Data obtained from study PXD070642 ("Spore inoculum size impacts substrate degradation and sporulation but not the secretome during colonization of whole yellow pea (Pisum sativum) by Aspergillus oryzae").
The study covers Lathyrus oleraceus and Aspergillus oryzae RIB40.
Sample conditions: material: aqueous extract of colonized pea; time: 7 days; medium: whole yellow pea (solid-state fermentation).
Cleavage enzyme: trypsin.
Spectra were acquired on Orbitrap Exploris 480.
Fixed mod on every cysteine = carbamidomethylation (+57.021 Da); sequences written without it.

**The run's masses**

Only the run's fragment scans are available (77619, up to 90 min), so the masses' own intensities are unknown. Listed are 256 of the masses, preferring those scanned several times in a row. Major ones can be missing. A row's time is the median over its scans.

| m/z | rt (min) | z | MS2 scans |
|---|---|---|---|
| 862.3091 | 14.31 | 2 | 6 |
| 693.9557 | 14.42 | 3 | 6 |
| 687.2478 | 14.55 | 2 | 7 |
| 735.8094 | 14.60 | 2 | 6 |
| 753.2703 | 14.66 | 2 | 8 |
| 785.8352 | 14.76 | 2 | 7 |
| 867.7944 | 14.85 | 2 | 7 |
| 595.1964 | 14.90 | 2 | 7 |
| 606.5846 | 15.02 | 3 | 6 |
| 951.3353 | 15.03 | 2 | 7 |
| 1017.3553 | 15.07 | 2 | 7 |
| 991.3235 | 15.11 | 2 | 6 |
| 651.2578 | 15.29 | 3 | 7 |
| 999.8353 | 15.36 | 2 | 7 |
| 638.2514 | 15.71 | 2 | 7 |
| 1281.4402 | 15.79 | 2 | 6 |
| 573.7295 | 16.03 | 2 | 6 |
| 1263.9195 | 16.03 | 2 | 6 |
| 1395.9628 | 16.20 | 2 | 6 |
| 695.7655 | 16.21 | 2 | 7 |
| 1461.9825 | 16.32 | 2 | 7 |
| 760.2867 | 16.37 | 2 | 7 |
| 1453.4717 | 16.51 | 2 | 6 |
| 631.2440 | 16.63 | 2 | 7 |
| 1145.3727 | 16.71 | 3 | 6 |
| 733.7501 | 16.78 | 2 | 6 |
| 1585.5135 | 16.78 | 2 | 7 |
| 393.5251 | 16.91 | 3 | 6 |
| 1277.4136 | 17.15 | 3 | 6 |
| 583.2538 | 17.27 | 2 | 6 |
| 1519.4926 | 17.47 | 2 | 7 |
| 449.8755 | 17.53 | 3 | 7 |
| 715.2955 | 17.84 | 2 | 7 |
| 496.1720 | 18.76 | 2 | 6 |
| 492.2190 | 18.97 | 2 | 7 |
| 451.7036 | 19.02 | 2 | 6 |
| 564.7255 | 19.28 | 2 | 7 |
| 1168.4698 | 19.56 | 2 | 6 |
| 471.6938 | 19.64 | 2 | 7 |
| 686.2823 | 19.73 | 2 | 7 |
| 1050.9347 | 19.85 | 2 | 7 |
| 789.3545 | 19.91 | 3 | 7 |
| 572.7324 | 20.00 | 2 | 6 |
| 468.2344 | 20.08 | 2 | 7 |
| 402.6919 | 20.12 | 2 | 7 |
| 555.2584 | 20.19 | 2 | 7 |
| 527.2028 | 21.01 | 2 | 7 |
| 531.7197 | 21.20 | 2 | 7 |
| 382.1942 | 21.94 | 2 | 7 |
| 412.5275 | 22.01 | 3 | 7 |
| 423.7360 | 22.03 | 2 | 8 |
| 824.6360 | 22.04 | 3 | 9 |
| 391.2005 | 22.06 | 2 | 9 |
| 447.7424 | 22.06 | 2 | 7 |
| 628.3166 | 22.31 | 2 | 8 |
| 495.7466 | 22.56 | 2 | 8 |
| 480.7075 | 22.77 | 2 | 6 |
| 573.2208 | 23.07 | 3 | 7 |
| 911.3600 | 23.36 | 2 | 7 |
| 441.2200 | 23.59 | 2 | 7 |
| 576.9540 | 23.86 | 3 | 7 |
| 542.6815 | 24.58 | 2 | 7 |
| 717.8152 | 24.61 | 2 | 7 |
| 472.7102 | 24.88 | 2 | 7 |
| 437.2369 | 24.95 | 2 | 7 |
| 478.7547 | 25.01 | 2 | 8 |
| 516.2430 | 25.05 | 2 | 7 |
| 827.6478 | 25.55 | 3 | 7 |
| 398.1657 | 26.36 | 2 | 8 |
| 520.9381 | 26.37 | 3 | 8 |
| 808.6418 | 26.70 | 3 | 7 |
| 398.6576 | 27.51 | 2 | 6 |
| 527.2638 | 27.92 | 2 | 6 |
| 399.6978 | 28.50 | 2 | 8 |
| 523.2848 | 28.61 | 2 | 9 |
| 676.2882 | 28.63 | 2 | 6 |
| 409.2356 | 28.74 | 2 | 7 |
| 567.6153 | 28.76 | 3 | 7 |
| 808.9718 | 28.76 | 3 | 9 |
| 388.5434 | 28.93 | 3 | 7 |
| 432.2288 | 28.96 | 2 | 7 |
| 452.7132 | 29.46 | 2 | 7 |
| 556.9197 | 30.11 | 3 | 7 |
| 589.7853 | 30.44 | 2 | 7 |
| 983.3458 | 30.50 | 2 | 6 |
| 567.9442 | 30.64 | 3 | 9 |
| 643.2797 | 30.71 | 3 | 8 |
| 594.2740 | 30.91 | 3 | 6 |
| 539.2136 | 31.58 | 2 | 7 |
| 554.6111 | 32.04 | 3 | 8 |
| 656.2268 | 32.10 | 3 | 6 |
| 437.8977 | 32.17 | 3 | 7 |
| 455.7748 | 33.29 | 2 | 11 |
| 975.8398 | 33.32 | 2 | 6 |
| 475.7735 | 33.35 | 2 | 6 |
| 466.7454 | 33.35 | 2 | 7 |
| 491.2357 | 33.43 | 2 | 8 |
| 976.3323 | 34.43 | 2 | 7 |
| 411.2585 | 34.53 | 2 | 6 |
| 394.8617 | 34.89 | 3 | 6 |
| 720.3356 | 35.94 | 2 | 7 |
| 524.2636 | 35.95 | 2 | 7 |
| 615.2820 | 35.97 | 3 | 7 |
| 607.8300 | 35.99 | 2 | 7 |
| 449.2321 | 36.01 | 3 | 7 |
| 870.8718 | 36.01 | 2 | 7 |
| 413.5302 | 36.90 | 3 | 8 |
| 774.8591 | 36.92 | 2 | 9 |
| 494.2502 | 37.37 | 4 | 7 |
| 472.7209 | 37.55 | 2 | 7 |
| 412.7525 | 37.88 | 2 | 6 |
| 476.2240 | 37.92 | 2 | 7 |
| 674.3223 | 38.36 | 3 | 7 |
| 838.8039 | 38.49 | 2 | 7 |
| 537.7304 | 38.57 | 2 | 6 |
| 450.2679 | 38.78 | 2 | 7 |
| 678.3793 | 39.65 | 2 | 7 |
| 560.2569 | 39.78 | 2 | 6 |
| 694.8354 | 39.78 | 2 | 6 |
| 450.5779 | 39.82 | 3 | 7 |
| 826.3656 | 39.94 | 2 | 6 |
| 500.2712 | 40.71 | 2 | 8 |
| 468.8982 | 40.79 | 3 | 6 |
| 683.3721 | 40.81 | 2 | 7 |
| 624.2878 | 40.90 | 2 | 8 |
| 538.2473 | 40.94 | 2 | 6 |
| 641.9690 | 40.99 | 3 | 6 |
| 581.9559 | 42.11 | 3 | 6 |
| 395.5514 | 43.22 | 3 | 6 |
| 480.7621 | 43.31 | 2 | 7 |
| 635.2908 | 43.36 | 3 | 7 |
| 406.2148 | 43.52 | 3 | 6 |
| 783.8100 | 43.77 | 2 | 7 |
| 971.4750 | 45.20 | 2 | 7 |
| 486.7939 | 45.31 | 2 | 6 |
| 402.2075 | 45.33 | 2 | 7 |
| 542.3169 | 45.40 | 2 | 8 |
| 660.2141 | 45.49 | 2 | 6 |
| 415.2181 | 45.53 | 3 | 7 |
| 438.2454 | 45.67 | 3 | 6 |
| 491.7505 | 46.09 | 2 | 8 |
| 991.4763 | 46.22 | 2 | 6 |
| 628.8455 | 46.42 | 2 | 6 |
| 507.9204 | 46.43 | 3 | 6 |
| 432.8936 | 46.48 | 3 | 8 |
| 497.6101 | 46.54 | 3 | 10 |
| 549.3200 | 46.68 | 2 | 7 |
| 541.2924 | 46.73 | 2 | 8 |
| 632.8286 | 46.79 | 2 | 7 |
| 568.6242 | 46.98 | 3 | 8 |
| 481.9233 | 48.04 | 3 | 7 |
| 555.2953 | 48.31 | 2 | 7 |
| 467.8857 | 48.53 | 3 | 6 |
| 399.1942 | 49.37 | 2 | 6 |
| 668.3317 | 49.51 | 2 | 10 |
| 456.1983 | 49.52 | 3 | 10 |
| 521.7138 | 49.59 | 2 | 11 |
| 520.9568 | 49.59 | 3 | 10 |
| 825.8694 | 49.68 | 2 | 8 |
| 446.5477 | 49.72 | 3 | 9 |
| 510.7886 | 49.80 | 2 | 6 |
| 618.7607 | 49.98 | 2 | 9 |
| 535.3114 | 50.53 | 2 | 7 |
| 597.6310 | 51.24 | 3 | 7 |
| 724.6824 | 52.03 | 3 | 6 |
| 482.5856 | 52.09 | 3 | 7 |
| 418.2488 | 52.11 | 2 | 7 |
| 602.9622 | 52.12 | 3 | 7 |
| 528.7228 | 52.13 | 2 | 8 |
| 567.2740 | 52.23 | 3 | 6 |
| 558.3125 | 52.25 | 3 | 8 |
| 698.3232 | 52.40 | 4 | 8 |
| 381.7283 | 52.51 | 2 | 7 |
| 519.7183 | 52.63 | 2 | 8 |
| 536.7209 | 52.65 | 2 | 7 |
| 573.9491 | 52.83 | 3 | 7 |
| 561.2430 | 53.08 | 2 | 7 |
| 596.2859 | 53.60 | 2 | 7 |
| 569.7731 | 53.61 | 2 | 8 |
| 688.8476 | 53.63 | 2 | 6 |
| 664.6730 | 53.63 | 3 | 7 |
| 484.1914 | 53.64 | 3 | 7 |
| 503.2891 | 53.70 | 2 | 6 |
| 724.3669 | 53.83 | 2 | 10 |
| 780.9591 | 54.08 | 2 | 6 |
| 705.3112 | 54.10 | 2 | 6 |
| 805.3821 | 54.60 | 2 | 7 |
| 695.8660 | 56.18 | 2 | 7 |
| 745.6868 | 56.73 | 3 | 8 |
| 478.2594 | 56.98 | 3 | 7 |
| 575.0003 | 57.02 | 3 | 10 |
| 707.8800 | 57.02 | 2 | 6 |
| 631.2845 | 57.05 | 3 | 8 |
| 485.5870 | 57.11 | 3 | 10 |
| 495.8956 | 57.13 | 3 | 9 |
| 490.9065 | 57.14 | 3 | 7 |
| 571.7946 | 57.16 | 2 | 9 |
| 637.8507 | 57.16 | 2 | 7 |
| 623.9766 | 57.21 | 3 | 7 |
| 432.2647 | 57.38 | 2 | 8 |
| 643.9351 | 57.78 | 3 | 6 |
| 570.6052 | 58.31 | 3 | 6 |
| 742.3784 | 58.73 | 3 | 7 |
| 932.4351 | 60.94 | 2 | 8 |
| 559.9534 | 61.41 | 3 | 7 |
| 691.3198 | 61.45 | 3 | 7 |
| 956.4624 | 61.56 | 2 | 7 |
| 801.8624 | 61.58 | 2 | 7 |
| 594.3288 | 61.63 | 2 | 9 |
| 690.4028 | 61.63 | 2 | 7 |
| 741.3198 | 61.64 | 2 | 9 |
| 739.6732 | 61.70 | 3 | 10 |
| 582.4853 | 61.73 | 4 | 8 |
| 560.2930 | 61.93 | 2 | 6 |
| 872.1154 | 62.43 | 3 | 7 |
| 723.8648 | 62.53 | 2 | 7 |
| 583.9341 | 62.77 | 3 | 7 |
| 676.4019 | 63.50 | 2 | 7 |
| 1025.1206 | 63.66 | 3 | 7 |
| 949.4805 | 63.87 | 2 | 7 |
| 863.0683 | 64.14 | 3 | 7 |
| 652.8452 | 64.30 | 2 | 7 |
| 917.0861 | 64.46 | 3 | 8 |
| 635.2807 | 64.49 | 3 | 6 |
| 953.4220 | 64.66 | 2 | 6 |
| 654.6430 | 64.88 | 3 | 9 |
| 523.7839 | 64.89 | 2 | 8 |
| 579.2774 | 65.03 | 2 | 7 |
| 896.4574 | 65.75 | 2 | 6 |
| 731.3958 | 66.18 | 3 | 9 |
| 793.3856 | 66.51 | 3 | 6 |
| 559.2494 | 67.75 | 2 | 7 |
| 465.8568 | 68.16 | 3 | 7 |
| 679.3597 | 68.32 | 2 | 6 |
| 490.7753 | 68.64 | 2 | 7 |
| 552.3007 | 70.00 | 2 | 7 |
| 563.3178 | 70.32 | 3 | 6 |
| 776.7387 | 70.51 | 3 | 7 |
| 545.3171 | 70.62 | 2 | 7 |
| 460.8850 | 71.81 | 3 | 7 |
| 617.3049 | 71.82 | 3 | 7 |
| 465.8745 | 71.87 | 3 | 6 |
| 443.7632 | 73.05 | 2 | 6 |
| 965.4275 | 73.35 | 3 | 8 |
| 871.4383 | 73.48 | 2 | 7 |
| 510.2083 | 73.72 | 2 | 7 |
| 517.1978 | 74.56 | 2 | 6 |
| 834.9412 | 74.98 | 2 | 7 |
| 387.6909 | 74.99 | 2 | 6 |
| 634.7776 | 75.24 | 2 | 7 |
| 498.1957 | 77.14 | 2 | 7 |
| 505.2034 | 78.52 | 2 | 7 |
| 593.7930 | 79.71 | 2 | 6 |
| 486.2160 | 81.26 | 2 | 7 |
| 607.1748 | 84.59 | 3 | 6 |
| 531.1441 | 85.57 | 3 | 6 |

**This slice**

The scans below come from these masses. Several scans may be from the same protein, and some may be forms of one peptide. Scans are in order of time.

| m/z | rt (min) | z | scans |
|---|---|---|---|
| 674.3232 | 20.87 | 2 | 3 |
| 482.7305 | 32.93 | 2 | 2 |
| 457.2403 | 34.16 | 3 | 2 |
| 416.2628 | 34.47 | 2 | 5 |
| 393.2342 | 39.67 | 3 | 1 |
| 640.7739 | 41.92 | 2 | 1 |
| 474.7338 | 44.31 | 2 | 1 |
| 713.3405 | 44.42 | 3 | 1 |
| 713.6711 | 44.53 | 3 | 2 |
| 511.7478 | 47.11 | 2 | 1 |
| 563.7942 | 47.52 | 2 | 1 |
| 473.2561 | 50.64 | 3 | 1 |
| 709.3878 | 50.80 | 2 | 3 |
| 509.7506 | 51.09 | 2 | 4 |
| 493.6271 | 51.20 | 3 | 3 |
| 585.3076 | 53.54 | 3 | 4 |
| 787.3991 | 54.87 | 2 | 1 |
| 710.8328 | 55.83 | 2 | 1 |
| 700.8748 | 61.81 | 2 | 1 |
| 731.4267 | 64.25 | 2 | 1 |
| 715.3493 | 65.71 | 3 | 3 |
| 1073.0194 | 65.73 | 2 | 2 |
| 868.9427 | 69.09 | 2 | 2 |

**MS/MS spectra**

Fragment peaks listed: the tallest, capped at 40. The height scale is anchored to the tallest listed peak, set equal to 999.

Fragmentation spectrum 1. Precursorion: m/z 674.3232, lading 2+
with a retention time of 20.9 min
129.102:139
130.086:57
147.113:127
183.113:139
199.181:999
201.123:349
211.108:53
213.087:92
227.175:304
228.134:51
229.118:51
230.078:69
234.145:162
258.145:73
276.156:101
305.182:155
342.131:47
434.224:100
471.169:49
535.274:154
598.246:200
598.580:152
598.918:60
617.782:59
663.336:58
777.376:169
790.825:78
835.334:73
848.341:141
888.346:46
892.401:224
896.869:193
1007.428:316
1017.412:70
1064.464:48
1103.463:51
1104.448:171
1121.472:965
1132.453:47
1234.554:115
Ions assigned: 129.102 y1-H2O, 130.086 y1-NH3, 147.113 y1, 199.181 a2, 227.175 b2, 228.134 internal-LN, 230.078 internal-ND, 234.145 y2, 305.182 y3, 434.224 y4, 535.274 y5, 617.782 y11++, 663.336 y6, 777.376 y7, 892.401 y8, 1007.428 y9, 1103.463 y10-H2O, 1104.448 y10-NH3, 1121.472 y10, 1234.554 y11
Matches:
1. LLNDDNQTEASK | 99%

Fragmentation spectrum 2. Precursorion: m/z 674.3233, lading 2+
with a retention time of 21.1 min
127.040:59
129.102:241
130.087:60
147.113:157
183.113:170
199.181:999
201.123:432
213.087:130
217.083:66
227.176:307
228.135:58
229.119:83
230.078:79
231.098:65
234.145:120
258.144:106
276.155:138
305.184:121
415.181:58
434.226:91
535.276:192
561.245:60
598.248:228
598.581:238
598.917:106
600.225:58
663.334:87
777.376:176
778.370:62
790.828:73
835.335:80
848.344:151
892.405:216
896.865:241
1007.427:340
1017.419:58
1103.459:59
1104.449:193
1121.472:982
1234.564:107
The same precursor as scan 1 and at about the same time. Shared peaks include scan 1's y4, y5, y6, y7, y8, y9, y10 and y11.
Ions assigned: 129.102 y1-H2O, 130.087 y1-NH3, 147.113 y1, 199.181 a2, 213.087 internal-TE-H2O, 227.176 b2, 228.135 internal-LN, 230.078 internal-ND, 231.098 internal-TE, 234.145 y2, 305.184 y3, 434.226 y4, 535.276 y5, 561.245 y10++, 663.334 y6, 777.376 y7, 892.405 y8, 1007.427 y9, 1103.459 y10-H2O, 1104.449 y10-NH3, 1121.472 y10, 1234.564 y11
Matches:
1. LLNDDNQTEASK | 99%

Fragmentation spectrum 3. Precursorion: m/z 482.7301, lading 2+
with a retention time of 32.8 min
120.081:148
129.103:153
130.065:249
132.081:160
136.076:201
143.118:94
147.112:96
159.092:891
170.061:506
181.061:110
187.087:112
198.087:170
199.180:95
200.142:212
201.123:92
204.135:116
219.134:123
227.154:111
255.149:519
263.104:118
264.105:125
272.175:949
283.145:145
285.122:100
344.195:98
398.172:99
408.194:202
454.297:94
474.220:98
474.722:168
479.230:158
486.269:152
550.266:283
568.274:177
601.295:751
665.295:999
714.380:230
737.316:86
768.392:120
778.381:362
Ions assigned: 129.103 y1-H2O, 147.112 y1, 159.092 imm(W), 204.135 y2, 272.175 a2, 344.195 y4-CH4SO, 408.194 y4, 474.220 precursor-NH3++, 479.230 y5, 486.269 y6-CH4SO, 550.266 y6, 601.295 y7-CH4SO, 665.295 y7, 714.380 y8-CH4SO, 778.381 y8
Matches:
1. WLDAAGM[+15.9949]GK | 99%

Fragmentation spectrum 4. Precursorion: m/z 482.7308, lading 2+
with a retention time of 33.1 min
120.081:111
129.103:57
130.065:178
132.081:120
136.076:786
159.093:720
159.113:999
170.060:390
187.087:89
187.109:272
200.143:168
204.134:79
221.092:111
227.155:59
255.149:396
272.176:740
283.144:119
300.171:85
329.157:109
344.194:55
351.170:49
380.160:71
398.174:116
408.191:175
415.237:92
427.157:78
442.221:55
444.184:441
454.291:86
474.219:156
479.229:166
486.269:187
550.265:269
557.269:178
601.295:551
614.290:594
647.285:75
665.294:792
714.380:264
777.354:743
Same precursor as scan 3 and at about the same time. Shared peaks include scan 3's y2, y4, y5, y6 and y7.
Ions assigned: 129.103 y1-H2O, 159.093 imm(W), 187.109 y2-NH3, 204.134 y2, 272.176 a2, 300.171 b2, 344.194 y4-CH4SO, 351.170 y3, 408.191 y4, 474.219 precursor-NH3++, 479.229 y5, 486.269 y6-CH4SO, 550.265 y6, 557.269 b5, 601.295 y7-CH4SO, 614.290 b6, 647.285 y7-H2O, 665.294 y7, 714.380 y8-CH4SO
Matches:
1. WLDAAGM[+15.9949]GK | 99%

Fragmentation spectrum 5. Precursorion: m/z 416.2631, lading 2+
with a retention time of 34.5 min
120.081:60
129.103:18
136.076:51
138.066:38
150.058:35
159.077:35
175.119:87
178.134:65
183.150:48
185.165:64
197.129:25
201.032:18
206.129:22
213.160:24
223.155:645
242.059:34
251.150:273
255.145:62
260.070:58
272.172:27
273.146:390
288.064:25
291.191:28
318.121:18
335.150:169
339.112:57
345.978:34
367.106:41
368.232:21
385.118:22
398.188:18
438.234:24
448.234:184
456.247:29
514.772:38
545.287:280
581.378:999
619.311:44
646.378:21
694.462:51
Ions assigned: 175.119 y1, 185.165 internal-VL-CO, 197.129 internal-PV, 213.160 internal-VL, 223.155 a2, 251.150 b2, 255.145 y2-NH3, 272.172 y2, 291.191 y5++, 368.232 y3-NH3, 581.378 y5, 694.462 y6
Matches:
1. HIPVLPR | 85%

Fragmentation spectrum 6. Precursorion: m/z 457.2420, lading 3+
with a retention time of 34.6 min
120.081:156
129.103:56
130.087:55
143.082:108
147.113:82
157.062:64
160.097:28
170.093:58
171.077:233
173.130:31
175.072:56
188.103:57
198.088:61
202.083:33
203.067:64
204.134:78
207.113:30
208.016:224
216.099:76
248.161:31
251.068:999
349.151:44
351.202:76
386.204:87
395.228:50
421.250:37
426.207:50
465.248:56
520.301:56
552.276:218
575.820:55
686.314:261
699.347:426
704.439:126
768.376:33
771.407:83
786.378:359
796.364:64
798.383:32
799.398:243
Ions assigned: 120.081 imm(F), 129.103 y1-H2O, 130.087 y1-NH3, 147.113 y1, 175.072 a2, 203.067 b2, 248.161 y2, 395.228 y3, 421.250 y7++, 520.301 y9++, 575.820 y10-NH3++, 704.439 y6
Matches:
1. SDQPTHPVIFTK | 98%

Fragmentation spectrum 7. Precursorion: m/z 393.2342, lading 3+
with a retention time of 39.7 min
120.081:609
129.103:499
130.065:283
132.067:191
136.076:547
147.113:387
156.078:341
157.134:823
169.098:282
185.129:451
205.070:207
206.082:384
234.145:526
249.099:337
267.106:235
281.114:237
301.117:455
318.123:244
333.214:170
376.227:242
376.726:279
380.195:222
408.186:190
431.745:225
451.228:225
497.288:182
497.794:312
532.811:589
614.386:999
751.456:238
Ions assigned: 129.103 y1-H2O, 147.113 y1, 157.134 a2, 169.098 internal-PA, 185.129 b2, 234.145 y2, 333.214 y3, 376.227 y7++, 380.195 internal-LEH, 431.745 y8-H2O++, 451.228 internal-ALEH, 497.288 y9++, 532.811 y10++, 614.386 y6
Matches:
1. LALEHPALVSK | 99%

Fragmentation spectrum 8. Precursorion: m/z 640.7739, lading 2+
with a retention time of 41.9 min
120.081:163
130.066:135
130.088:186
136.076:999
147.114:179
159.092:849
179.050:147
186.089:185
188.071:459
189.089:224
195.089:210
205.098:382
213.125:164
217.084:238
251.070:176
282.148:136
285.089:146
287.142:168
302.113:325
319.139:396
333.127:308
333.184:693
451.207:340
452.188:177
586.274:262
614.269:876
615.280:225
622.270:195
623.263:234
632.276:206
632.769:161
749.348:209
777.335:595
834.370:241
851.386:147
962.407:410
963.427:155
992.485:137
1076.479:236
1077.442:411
Ions assigned: 136.076 imm(Y), 159.092 imm(W), 186.089 internal-GQ, 195.089 b2, 205.098 y1, 302.113 y2-NH3, 319.139 y2, 451.207 b6, 586.274 a7, 614.269 b7, 777.335 b8, 962.407 b10
Matches:
1. HGAGGAYYGQNW | 99%

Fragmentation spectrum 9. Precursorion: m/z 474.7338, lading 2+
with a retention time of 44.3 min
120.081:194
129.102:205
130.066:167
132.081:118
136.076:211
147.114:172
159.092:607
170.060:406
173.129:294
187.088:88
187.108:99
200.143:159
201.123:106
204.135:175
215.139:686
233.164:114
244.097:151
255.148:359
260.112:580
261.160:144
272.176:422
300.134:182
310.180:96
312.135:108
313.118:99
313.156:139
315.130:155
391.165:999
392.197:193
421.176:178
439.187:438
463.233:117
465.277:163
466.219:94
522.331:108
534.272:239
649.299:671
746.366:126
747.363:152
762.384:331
Against scan 3, this peptide measures about 15.99 Da lighter. The peaks in common include scan 3's y1 and y2. Shifted by that mass: that scan's y4 to 392.197, y5 to 463.233, y6 to 534.272, y7 to 649.299, y8 to 762.384.
Ions assigned: 129.102 y1-H2O, 147.114 y1, 159.092 imm(W), 187.108 y2-NH3, 204.135 y2, 272.176 a2, 315.130 internal-DAAG, 392.197 y4, 463.233 y5, 466.219 precursor-NH3++, 534.272 y6, 649.299 y7, 762.384 y8
Matches:
1. WLDAAGMGK | 99%

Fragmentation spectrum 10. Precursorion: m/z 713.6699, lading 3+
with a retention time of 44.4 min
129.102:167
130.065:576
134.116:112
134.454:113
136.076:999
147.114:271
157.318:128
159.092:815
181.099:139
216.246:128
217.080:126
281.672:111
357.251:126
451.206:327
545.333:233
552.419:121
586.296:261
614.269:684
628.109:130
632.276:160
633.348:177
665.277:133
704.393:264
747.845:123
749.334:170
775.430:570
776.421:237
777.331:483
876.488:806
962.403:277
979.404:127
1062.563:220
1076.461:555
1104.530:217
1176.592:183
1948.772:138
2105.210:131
Ions assigned: 129.102 y1-H2O, 136.076 imm(Y), 147.114 y1, 159.092 imm(W), 451.206 b6, 614.269 b7, 633.348 y6, 704.393 y7, 749.334 a8, 775.430 y8, 777.331 b8, 876.488 y9, 962.403 b10, 1062.563 y10, 1076.461 b11, 1176.592 y11
Matches:
1. HGAGGAYYGQNWTAASTNAIK as its M+1 isotope | 98%

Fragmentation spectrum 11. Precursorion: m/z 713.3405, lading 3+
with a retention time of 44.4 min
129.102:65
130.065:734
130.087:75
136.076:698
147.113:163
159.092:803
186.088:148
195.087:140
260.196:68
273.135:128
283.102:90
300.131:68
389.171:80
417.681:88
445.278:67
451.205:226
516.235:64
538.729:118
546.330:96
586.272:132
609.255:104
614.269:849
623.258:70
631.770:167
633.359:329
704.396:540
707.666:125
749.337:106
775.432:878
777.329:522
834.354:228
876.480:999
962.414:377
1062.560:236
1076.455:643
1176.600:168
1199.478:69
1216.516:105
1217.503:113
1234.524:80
Against scan 8, this peptide measures about 857.47 Da heavier. Recurring here: that scan's b2, b6, b7, b8 and b10. Moved by the same mass: that scan's y1 to 1062.560 (y10 here), y2 to 1176.600 (y11 here).
Ions assigned: 129.102 y1-H2O, 130.087 y1-NH3, 136.076 imm(Y), 147.113 y1, 159.092 imm(W), 186.088 internal-GQ, 195.087 b2, 260.196 y2, 300.131 internal-GQN, 389.171 b8++, 417.681 b9++, 445.278 y4, 451.205 b6, 538.729 b11++, 546.330 y5, 586.272 a7, 614.269 b7, 623.258 b12-NH3++, 631.770 b12++, 633.359 y6, 704.396 y7, 707.666 precursor-NH3+++, 749.337 a8, 775.432 y8, 777.329 b8, 834.354 b9, 876.480 y9, 962.414 b10, 1062.560 y10, 1076.455 b11, 1176.600 y11
Matches:
1. HGAGGAYYGQNWTAASTNAIK | 99%

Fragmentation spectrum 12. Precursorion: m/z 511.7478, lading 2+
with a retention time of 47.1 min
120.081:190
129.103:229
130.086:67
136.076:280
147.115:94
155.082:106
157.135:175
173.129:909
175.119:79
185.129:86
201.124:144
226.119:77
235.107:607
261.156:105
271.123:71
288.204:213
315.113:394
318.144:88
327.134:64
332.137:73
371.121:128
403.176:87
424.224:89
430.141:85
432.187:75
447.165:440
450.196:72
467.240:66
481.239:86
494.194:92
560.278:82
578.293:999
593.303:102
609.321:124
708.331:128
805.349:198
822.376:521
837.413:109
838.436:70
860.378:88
Ions assigned: 173.129 a2, 175.119 y1, 201.124 b2, 288.204 y2, 403.176 y6-NH3++, 593.303 y4, 708.331 y5, 805.349 y6-NH3, 822.376 y6
Matches:
1. SLNDW[+3.9949]DLR | 90%

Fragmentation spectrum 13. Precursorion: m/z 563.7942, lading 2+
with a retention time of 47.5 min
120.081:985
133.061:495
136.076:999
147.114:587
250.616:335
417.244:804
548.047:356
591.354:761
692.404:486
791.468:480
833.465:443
Ions assigned: 120.081 imm(F), 147.114 y1, 591.354 y5, 692.404 y6, 791.468 y7
Matches:
1. TSM[+15.9949]VTPLSFK | 90%

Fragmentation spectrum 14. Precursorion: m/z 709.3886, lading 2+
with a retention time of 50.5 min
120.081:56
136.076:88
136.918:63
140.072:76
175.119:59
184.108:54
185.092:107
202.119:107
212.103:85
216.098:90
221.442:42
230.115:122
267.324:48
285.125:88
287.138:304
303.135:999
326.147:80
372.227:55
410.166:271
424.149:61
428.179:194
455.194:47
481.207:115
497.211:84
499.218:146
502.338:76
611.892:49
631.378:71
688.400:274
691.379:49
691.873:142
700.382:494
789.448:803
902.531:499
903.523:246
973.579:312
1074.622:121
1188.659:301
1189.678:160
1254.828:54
Ions assigned: 175.119 y1, 202.119 a2, 212.103 b2-H2O, 216.098 internal-TN, 230.115 b2, 287.138 internal-NTA, 326.147 b3-H2O, 372.227 y3-NH3, 428.179 b4-NH3, 499.218 b5-NH3, 502.338 y4, 631.378 y5, 688.400 y6, 700.382 precursor-H2O++, 789.448 y7, 902.531 y8, 1074.622 y10, 1188.659 y11
Matches:
1. QTNTAITGELTLR | 99%

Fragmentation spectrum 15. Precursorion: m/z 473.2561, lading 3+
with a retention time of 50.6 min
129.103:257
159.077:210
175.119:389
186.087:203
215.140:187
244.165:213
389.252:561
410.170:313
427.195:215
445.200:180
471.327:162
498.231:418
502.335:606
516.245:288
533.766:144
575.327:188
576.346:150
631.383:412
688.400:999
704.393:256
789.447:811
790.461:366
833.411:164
Same neutral mass as scan 14, at another charge and at about the same time. Recurring here: scan 14's y1, y4, y5, y6 and y7.
Ions assigned: 159.077 internal-TG, 175.119 y1, 215.140 internal-IT, 389.252 y3, 427.195 b4-H2O, 445.200 b4, 498.231 b5-H2O, 502.335 y4, 516.245 b5, 631.383 y5, 688.400 y6, 789.447 y7
Matches:
1. QTNTAITGELTLR | 90%

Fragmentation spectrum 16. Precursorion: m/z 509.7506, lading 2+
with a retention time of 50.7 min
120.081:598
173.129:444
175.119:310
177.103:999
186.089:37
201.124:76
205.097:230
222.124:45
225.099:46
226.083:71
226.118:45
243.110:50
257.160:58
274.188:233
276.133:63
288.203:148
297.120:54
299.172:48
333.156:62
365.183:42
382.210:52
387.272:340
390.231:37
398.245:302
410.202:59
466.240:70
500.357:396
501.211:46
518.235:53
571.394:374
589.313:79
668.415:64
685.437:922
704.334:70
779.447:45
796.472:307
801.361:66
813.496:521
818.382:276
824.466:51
Compared with scan 12, this peptide measures about 3.99 Da lighter. Shared peaks include scan 12's b2, y1 and y2. Moved by the same mass: that scan's y4 to 589.313, y5 to 704.334, y6 to 818.382.
Ions assigned: 173.129 a2, 175.119 y1, 201.124 b2, 288.203 y2, 466.240 y7++, 589.313 y4, 704.334 y5, 801.361 y6-NH3, 818.382 y6
Matches:
1. SLNDWDLR | 99%

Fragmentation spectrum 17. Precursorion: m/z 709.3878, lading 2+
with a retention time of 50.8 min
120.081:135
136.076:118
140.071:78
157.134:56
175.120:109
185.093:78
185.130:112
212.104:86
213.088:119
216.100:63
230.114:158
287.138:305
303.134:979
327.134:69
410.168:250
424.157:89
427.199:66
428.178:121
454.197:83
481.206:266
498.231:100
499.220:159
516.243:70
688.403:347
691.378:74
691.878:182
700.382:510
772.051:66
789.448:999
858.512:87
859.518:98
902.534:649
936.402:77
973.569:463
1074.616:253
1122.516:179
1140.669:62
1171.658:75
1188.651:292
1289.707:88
Same precursor as scan 14 and at about the same time. The peaks in common include scan 14's b2, y1, y6, y7, y8, y10 and y11.
Ions assigned: 157.134 internal-AI-CO, 175.120 y1, 185.130 internal-AI, 212.104 b2-H2O, 213.088 b2-NH3, 216.100 internal-TN, 230.114 b2, 327.134 b3-NH3, 427.199 b4-H2O, 428.178 b4-NH3, 498.231 b5-H2O, 499.220 b5-NH3, 516.243 b5, 688.403 y6, 700.382 precursor-H2O++, 789.448 y7, 902.534 y8, 973.569 y9, 1074.616 y10, 1188.651 y11, 1289.707 y12
Matches:
1. QTNTAITGELTLR | 99%

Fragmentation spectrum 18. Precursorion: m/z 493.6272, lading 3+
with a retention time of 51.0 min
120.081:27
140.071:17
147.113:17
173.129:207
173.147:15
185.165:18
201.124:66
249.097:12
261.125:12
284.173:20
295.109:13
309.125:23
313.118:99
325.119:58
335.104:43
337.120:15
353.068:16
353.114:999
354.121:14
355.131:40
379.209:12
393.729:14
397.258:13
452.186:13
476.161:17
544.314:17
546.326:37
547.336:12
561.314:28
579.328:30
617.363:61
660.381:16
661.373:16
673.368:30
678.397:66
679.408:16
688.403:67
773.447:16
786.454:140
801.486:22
Ions assigned: 147.113 y1, 249.097 b2-NH3, 379.209 b3, 546.326 y5, 561.314 b5-H2O, 579.328 b5, 617.363 y6, 660.381 b6-H2O, 661.373 b6-NH3, 678.397 b6, 688.403 y7, 801.486 y8
Matches:
1. QHLSIVLAAGQTIK | 99%

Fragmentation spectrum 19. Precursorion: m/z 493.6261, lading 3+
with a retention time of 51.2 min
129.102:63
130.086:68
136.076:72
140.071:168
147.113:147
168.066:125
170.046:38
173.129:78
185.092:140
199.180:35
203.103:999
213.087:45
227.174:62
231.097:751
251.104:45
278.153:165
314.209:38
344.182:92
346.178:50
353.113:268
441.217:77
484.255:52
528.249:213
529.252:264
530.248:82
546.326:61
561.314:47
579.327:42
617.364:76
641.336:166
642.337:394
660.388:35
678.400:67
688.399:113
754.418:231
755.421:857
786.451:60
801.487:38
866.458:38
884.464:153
Same precursor as scan 18 and at about the same time. Recurring here: that scan's b5, b6, y1, y5, y6, y7 and y8.
Ions assigned: 129.102 y1-H2O, 130.086 y1-NH3, 147.113 y1, 546.326 y5, 561.314 b5-H2O, 579.327 b5, 617.364 y6, 660.388 b6-H2O, 678.400 b6, 688.399 y7, 801.487 y8
Matches:
1. QHLSIVLAAGQTIK | 90%
Probably co-isolated: TELLSYMK/2 at m/z 492.76, with 231.097 b2, 278.153 y2, 344.182 b3, 441.217 y3, 528.249 y4, 641.336 y5, 754.418 y6

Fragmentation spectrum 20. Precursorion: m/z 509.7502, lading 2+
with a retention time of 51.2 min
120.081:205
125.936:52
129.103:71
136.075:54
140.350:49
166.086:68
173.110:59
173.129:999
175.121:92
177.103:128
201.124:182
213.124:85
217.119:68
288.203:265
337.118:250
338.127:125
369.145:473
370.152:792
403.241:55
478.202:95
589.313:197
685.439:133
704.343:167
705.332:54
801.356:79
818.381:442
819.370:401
The same precursor as scan 16 and at about the same time. The peaks in common include scan 16's b2, y1, y2, y4, y5 and y6.
Ions assigned: 173.129 a2, 175.121 y1, 201.124 b2, 288.203 y2, 589.313 y4, 704.343 y5, 801.356 y6-NH3, 818.381 y6
Matches:
1. SLNDWDLR | 99%

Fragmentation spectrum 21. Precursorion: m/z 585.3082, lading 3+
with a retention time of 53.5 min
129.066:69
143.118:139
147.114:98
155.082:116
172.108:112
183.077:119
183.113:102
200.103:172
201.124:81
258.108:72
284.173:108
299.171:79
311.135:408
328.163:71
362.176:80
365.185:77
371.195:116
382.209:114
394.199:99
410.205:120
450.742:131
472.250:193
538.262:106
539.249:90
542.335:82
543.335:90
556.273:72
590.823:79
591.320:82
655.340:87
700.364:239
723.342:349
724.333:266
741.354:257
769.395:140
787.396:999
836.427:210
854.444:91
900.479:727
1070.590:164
Ions assigned: 147.114 y1, 172.108 a2, 183.077 b2-NH3, 183.113 internal-IS-H2O, 200.103 b2, 201.124 internal-IS, 258.108 internal-EQ, 284.173 y2, 299.171 internal-AQV, 311.135 b3-NH3, 328.163 b3, 394.199 y7++, 410.205 b4-NH3, 450.742 y8++, 472.250 y4, 538.262 b5-H2O, 539.249 b5-NH3, 556.273 b5, 590.823 y11-H2O++, 591.320 y11-NH3++, 655.340 y12-H2O++, 700.364 y6, 723.342 b7-H2O, 724.333 b7-NH3, 741.354 b7, 769.395 y7-H2O, 787.396 y7, 836.427 b8-H2O, 854.444 b8, 900.479 y8, 1070.590 y10
Matches:
1. QAQVEQGIISDITSHK | 99%

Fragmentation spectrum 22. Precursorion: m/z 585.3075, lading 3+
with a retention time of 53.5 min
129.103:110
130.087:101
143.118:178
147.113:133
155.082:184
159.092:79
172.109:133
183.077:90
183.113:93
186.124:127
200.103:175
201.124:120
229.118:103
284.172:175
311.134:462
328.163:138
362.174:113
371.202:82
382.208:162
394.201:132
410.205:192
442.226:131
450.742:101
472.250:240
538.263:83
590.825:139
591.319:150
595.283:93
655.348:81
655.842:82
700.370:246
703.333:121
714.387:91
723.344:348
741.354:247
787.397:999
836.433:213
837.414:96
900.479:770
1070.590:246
Same precursor as scan 21 and at about the same time. Shared peaks include scan 21's y2, y4, y6, y7, y7++, y8, y8++ and y10.
Ions assigned: 129.103 y1-H2O, 130.087 y1-NH3, 147.113 y1, 172.109 a2, 183.077 b2-NH3, 183.113 internal-IS-H2O, 200.103 b2, 201.124 internal-IS, 229.118 internal-VE, 284.172 y2, 311.134 b3-NH3, 328.163 b3, 371.202 y3, 394.201 y7++, 410.205 b4-NH3, 442.226 y8-NH3++, 450.742 y8++, 472.250 y4, 538.263 b5-H2O, 590.825 y11-H2O++, 591.319 y11-NH3++, 655.348 y12-H2O++, 655.842 y12-NH3++, 700.370 y6, 723.344 b7-H2O, 741.354 b7, 787.397 y7, 836.433 b8-H2O, 837.414 b8-NH3, 900.479 y8, 1070.590 y10
Matches:
1. QAQVEQGIISDITSHK | 99%

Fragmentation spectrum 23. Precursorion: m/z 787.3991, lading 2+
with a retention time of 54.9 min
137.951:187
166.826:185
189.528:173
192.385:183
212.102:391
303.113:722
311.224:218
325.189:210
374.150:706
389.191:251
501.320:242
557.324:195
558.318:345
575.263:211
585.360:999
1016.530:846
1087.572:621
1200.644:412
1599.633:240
Ions assigned: 303.113 b3, 374.150 b4, 585.360 y5, 1016.530 y10, 1087.572 y11, 1200.644 y12
Matches:
1. ACAALAGSATDPLDIK | 90%

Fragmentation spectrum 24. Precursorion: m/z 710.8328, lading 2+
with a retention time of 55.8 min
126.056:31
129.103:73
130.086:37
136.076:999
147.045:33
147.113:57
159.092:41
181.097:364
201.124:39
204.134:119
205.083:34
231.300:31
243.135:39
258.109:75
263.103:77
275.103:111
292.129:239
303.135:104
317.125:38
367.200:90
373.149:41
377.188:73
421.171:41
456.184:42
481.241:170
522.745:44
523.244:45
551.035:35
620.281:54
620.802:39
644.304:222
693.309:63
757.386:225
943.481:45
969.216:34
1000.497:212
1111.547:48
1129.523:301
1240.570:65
Ions assigned: 129.103 y1-H2O, 130.086 y1-NH3, 136.076 imm(Y), 147.113 y1, 159.092 imm(W), 204.134 y2, 258.109 internal-QE, 275.103 b2-NH3, 292.129 b2, 367.200 y3, 373.149 internal-EGW, 421.171 b3, 481.241 y4, 644.304 y5, 757.386 y6, 1000.497 y8, 1129.523 y9, 1240.570 y10-NH3
Matches:
1. YQEGWLYNYGK | 99%

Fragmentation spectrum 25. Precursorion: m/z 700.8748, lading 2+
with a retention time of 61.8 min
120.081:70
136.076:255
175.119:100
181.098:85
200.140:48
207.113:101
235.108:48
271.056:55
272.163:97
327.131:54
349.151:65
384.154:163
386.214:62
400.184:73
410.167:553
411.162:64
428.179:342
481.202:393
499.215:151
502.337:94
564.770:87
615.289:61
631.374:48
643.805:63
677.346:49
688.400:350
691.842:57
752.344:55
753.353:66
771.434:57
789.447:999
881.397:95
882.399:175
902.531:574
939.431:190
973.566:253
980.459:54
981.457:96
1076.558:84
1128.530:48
Relative to scan 15, this peptide measures about 17.01 Da lighter. Shared peaks include scan 15's y1, y4, y5, y6 and y7. Moved by the same mass: scan 15's b4 to 428.179.
Ions assigned: 175.119 y1, 272.163 internal-ITG, 327.131 b3, 400.184 a4, 410.167 b4-H2O, 428.179 b4, 481.202 b5-H2O, 499.215 b5, 502.337 y4, 631.374 y5, 688.400 y6, 771.434 y7-H2O, 789.447 y7, 881.397 b9-H2O, 902.531 y8, 973.566 y9
Matches:
1. [-17.0265]-QTNTAITGELTLR | 99%

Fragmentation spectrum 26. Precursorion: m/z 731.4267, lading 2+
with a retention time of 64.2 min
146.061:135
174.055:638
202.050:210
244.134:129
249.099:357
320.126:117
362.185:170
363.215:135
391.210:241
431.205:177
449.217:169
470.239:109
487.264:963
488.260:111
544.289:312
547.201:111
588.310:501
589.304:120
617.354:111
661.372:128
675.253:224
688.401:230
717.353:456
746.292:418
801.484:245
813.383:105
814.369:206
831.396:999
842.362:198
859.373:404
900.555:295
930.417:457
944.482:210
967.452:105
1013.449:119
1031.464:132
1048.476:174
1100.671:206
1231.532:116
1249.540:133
Relative to scan 19, this peptide measures about 17.02 Da lighter. Shared peaks include scan 19's y7 and y8. Moved by the same mass: scan 19's b6 to 661.372.
Ions assigned: 249.099 b2, 362.185 b3, 431.205 b4-H2O, 449.217 b4, 544.289 b5-H2O, 661.372 b6, 688.401 y7, 801.484 y8, 900.555 y9, 1100.671 y11
Matches:
1. [-17.0265]-QHLSIVLAAGQTIK | 99%

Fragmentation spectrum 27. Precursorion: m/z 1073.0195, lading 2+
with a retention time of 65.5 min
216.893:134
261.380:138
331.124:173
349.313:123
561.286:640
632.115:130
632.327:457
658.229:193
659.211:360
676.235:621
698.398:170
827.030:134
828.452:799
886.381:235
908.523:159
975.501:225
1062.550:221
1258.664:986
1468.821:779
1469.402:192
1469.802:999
Ions assigned: 331.124 b3, 561.286 y5, 632.327 y6, 658.229 b6-H2O, 659.211 b6-NH3, 676.235 b6, 828.452 y8, 886.381 b8, 975.501 y9, 1062.550 y10, 1258.664 y12, 1468.821 y14
Matches:
1. DNTCNAPIPVSFPVAPTDTK as its M+1 isotope | 90%

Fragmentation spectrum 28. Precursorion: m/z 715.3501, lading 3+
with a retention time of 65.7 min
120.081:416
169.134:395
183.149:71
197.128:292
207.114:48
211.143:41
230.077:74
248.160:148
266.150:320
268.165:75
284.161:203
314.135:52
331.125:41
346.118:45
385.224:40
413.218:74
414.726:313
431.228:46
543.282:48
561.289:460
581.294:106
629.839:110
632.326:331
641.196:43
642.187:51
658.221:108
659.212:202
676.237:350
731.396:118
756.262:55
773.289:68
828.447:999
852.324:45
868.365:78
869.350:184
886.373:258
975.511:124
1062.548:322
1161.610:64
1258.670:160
Ions assigned: 120.081 imm(F), 169.134 internal-PV-CO, 183.149 internal-PI-CO, 197.128 internal-PV, 211.143 internal-PI, 230.077 b2, 248.160 y2, 266.150 internal-PVS-H2O, 268.165 internal-PVA, 284.161 internal-PVS, 314.135 internal-PTD, 331.125 b3, 346.118 internal-CNA, 414.726 y8++, 431.228 internal-PVSF, 543.282 y5-H2O, 561.289 y5, 581.294 internal-PVAPTD, 629.839 y12++, 632.326 y6, 658.221 b6-H2O, 659.212 b6-NH3, 676.237 b6, 731.396 y7, 756.262 b7-NH3, 773.289 b7, 828.447 y8, 868.365 b8-H2O, 869.350 b8-NH3, 886.373 b8, 975.511 y9, 1062.548 y10, 1161.610 y11, 1258.670 y12
Matches:
1. DNTCNAPIPVSFPVAPTDTK | 99%

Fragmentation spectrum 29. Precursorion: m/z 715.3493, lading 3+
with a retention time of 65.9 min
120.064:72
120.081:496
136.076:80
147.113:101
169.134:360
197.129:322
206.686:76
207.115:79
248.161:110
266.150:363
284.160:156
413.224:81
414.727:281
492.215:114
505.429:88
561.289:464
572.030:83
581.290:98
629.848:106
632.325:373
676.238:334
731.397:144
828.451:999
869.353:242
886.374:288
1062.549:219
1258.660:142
Same precursor as scan 28 and at about the same time. Recurring here: that scan's y2, y5, y6, y7, y8, y8++, y10 and y12.
Ions assigned: 120.081 imm(F), 147.113 y1, 169.134 internal-PV-CO, 197.129 internal-PV, 248.161 y2, 266.150 internal-PVS-H2O, 284.160 internal-PVS, 414.727 y8++, 561.289 y5, 581.290 internal-PVAPTD, 632.325 y6, 676.238 b6, 731.397 y7, 828.451 y8, 869.353 b8-NH3, 886.374 b8, 1062.549 y10, 1258.660 y12
Matches:
1. DNTCNAPIPVSFPVAPTDTK | 90%

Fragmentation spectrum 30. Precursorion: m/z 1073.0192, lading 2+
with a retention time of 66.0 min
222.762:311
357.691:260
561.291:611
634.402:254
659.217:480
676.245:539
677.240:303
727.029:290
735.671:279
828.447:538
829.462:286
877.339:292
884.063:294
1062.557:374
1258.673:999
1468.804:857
Ions assigned: 561.291 y5, 659.217 b6-NH3, 676.245 b6, 828.447 y8, 1062.557 y10, 1258.673 y12, 1468.804 y14
Matches:
1. DNTCNAPIPVSFPVAPTDTK as its M+1 isotope | 90%

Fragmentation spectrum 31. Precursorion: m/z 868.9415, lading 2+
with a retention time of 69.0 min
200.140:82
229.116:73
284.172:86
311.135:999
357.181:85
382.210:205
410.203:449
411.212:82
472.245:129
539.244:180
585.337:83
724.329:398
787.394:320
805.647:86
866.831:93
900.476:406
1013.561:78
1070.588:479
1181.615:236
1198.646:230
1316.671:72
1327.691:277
Against scan 22, the neutral mass is about 17.03 Da lighter. Recurring here: that scan's y2, y4, y7, y8 and y10. Shifted by that mass: that scan's b3 to 311.135, b7 to 724.329.
Ions assigned: 284.172 y2, 311.135 b3, 382.210 a4, 410.203 b4, 472.245 y4, 539.244 b5, 585.337 y5, 724.329 b7, 787.394 y7, 900.476 y8, 1013.561 y9, 1070.588 y10, 1181.615 y11-NH3, 1198.646 y11, 1327.691 y12
Matches:
1. [-17.0265]-QAQVEQGIISDITSHK | 99%

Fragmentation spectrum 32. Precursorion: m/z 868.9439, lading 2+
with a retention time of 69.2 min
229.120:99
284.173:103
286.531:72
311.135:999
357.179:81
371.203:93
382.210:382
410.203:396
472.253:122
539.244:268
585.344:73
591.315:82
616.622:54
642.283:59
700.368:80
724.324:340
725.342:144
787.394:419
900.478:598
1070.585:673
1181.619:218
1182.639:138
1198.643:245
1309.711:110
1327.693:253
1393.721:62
Same precursor as scan 31 and at about the same time. The peaks in common include scan 31's y2, y4, y5, y7, y8, y10, y11 and y12.
Ions assigned: 229.120 internal-VE, 284.173 y2, 311.135 b3, 357.179 internal-QVE, 371.203 y3, 382.210 a4, 410.203 b4, 472.253 y4, 539.244 b5, 585.344 y5, 591.315 y11-NH3++, 700.368 y6, 724.324 b7, 787.394 y7, 900.478 y8, 1070.585 y10, 1181.619 y11-NH3, 1198.643 y11, 1327.693 y12
Matches:
1. [-17.0265]-QAQVEQGIISDITSHK | 99%

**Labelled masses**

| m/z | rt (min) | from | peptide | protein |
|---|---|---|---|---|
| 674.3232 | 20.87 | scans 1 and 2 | LLNDDNQTEASK | DNA, SC005 (Q2USX2) |
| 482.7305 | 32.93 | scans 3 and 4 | WLDAAGM[+15.9949]GK | DNA, SC005 (Q2USX2) |
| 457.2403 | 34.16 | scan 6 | SDQPTHPVIFTK | DNA, SC138 (Q2U1K8) |
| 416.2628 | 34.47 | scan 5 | HIPVLPR | DNA, SC005 (Q2USX2) |
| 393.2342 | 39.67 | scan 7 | LALEHPALVSK | DNA, SC138 (Q2U1K8) |
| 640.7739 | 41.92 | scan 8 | HGAGGAYYGQNW | DNA, SC005 (Q2USX2) |
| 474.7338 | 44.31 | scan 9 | WLDAAGMGK | DNA, SC005 (Q2USX2) |
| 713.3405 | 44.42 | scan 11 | HGAGGAYYGQNWTAASTNAIK | DNA, SC005 (Q2USX2) |
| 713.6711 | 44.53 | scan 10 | HGAGGAYYGQNWTAASTNAIK as its M+1 isotope | DNA, SC005 (Q2USX2) |
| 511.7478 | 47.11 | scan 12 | SLNDW[+3.9949]DLR | DNA, SC005 (Q2USX2) |
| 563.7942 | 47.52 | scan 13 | TSM[+15.9949]VTPLSFK | DNA, SC138 (Q2U1K8) |
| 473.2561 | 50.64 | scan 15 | QTNTAITGELTLR | DNA, SC005 (Q2USX2) |
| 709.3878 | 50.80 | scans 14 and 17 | QTNTAITGELTLR | DNA, SC005 (Q2USX2) |
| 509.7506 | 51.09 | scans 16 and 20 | SLNDWDLR | DNA, SC005 (Q2USX2) |
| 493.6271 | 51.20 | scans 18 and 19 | QHLSIVLAAGQTIK | DNA, SC005 (Q2USX2) |
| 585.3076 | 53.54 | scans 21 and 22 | QAQVEQGIISDITSHK | DNA, SC005 (Q2USX2) |
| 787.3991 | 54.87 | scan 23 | ACAALAGSATDPLDIK | DNA, SC138 (Q2U1K8) |
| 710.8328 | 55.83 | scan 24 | YQEGWLYNYGK | DNA, SC005 (Q2USX2) |
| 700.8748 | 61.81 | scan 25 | [-17.0265]-QTNTAITGELTLR | DNA, SC005 (Q2USX2) |
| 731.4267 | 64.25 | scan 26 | [-17.0265]-QHLSIVLAAGQTIK | DNA, SC005 (Q2USX2) |
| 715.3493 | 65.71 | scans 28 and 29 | DNTCNAPIPVSFPVAPTDTK | DNA, SC005 (Q2UPW2) |
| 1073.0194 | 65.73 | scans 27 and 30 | DNTCNAPIPVSFPVAPTDTK as its M+1 isotope | DNA, SC005 (Q2UPW2) |
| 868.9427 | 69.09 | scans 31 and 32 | [-17.0265]-QAQVEQGIISDITSHK | DNA, SC005 (Q2USX2) |

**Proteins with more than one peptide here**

- Scans 1, 2, 3, 4, 5, 8, 9, 10, 11, 12, 14, 15, 16, 17, 18, 19, 20, 21, 22, 24, 25, 26, 31 and 32: 10 peptides of DNA, SC005 (AO090005000254, Q2USX2). These scans cover residues 7-13, 16-24, 31-44, 47-71, 212-232 and 287-321 of its 858 residues.
- Scans 6, 7, 13 and 23: 4 peptides of DNA, SC138 (AO090138000196, Q2U1K8). These scans cover residues 28-37, 105-116, 424-434 and 507-522 of its 582 residues.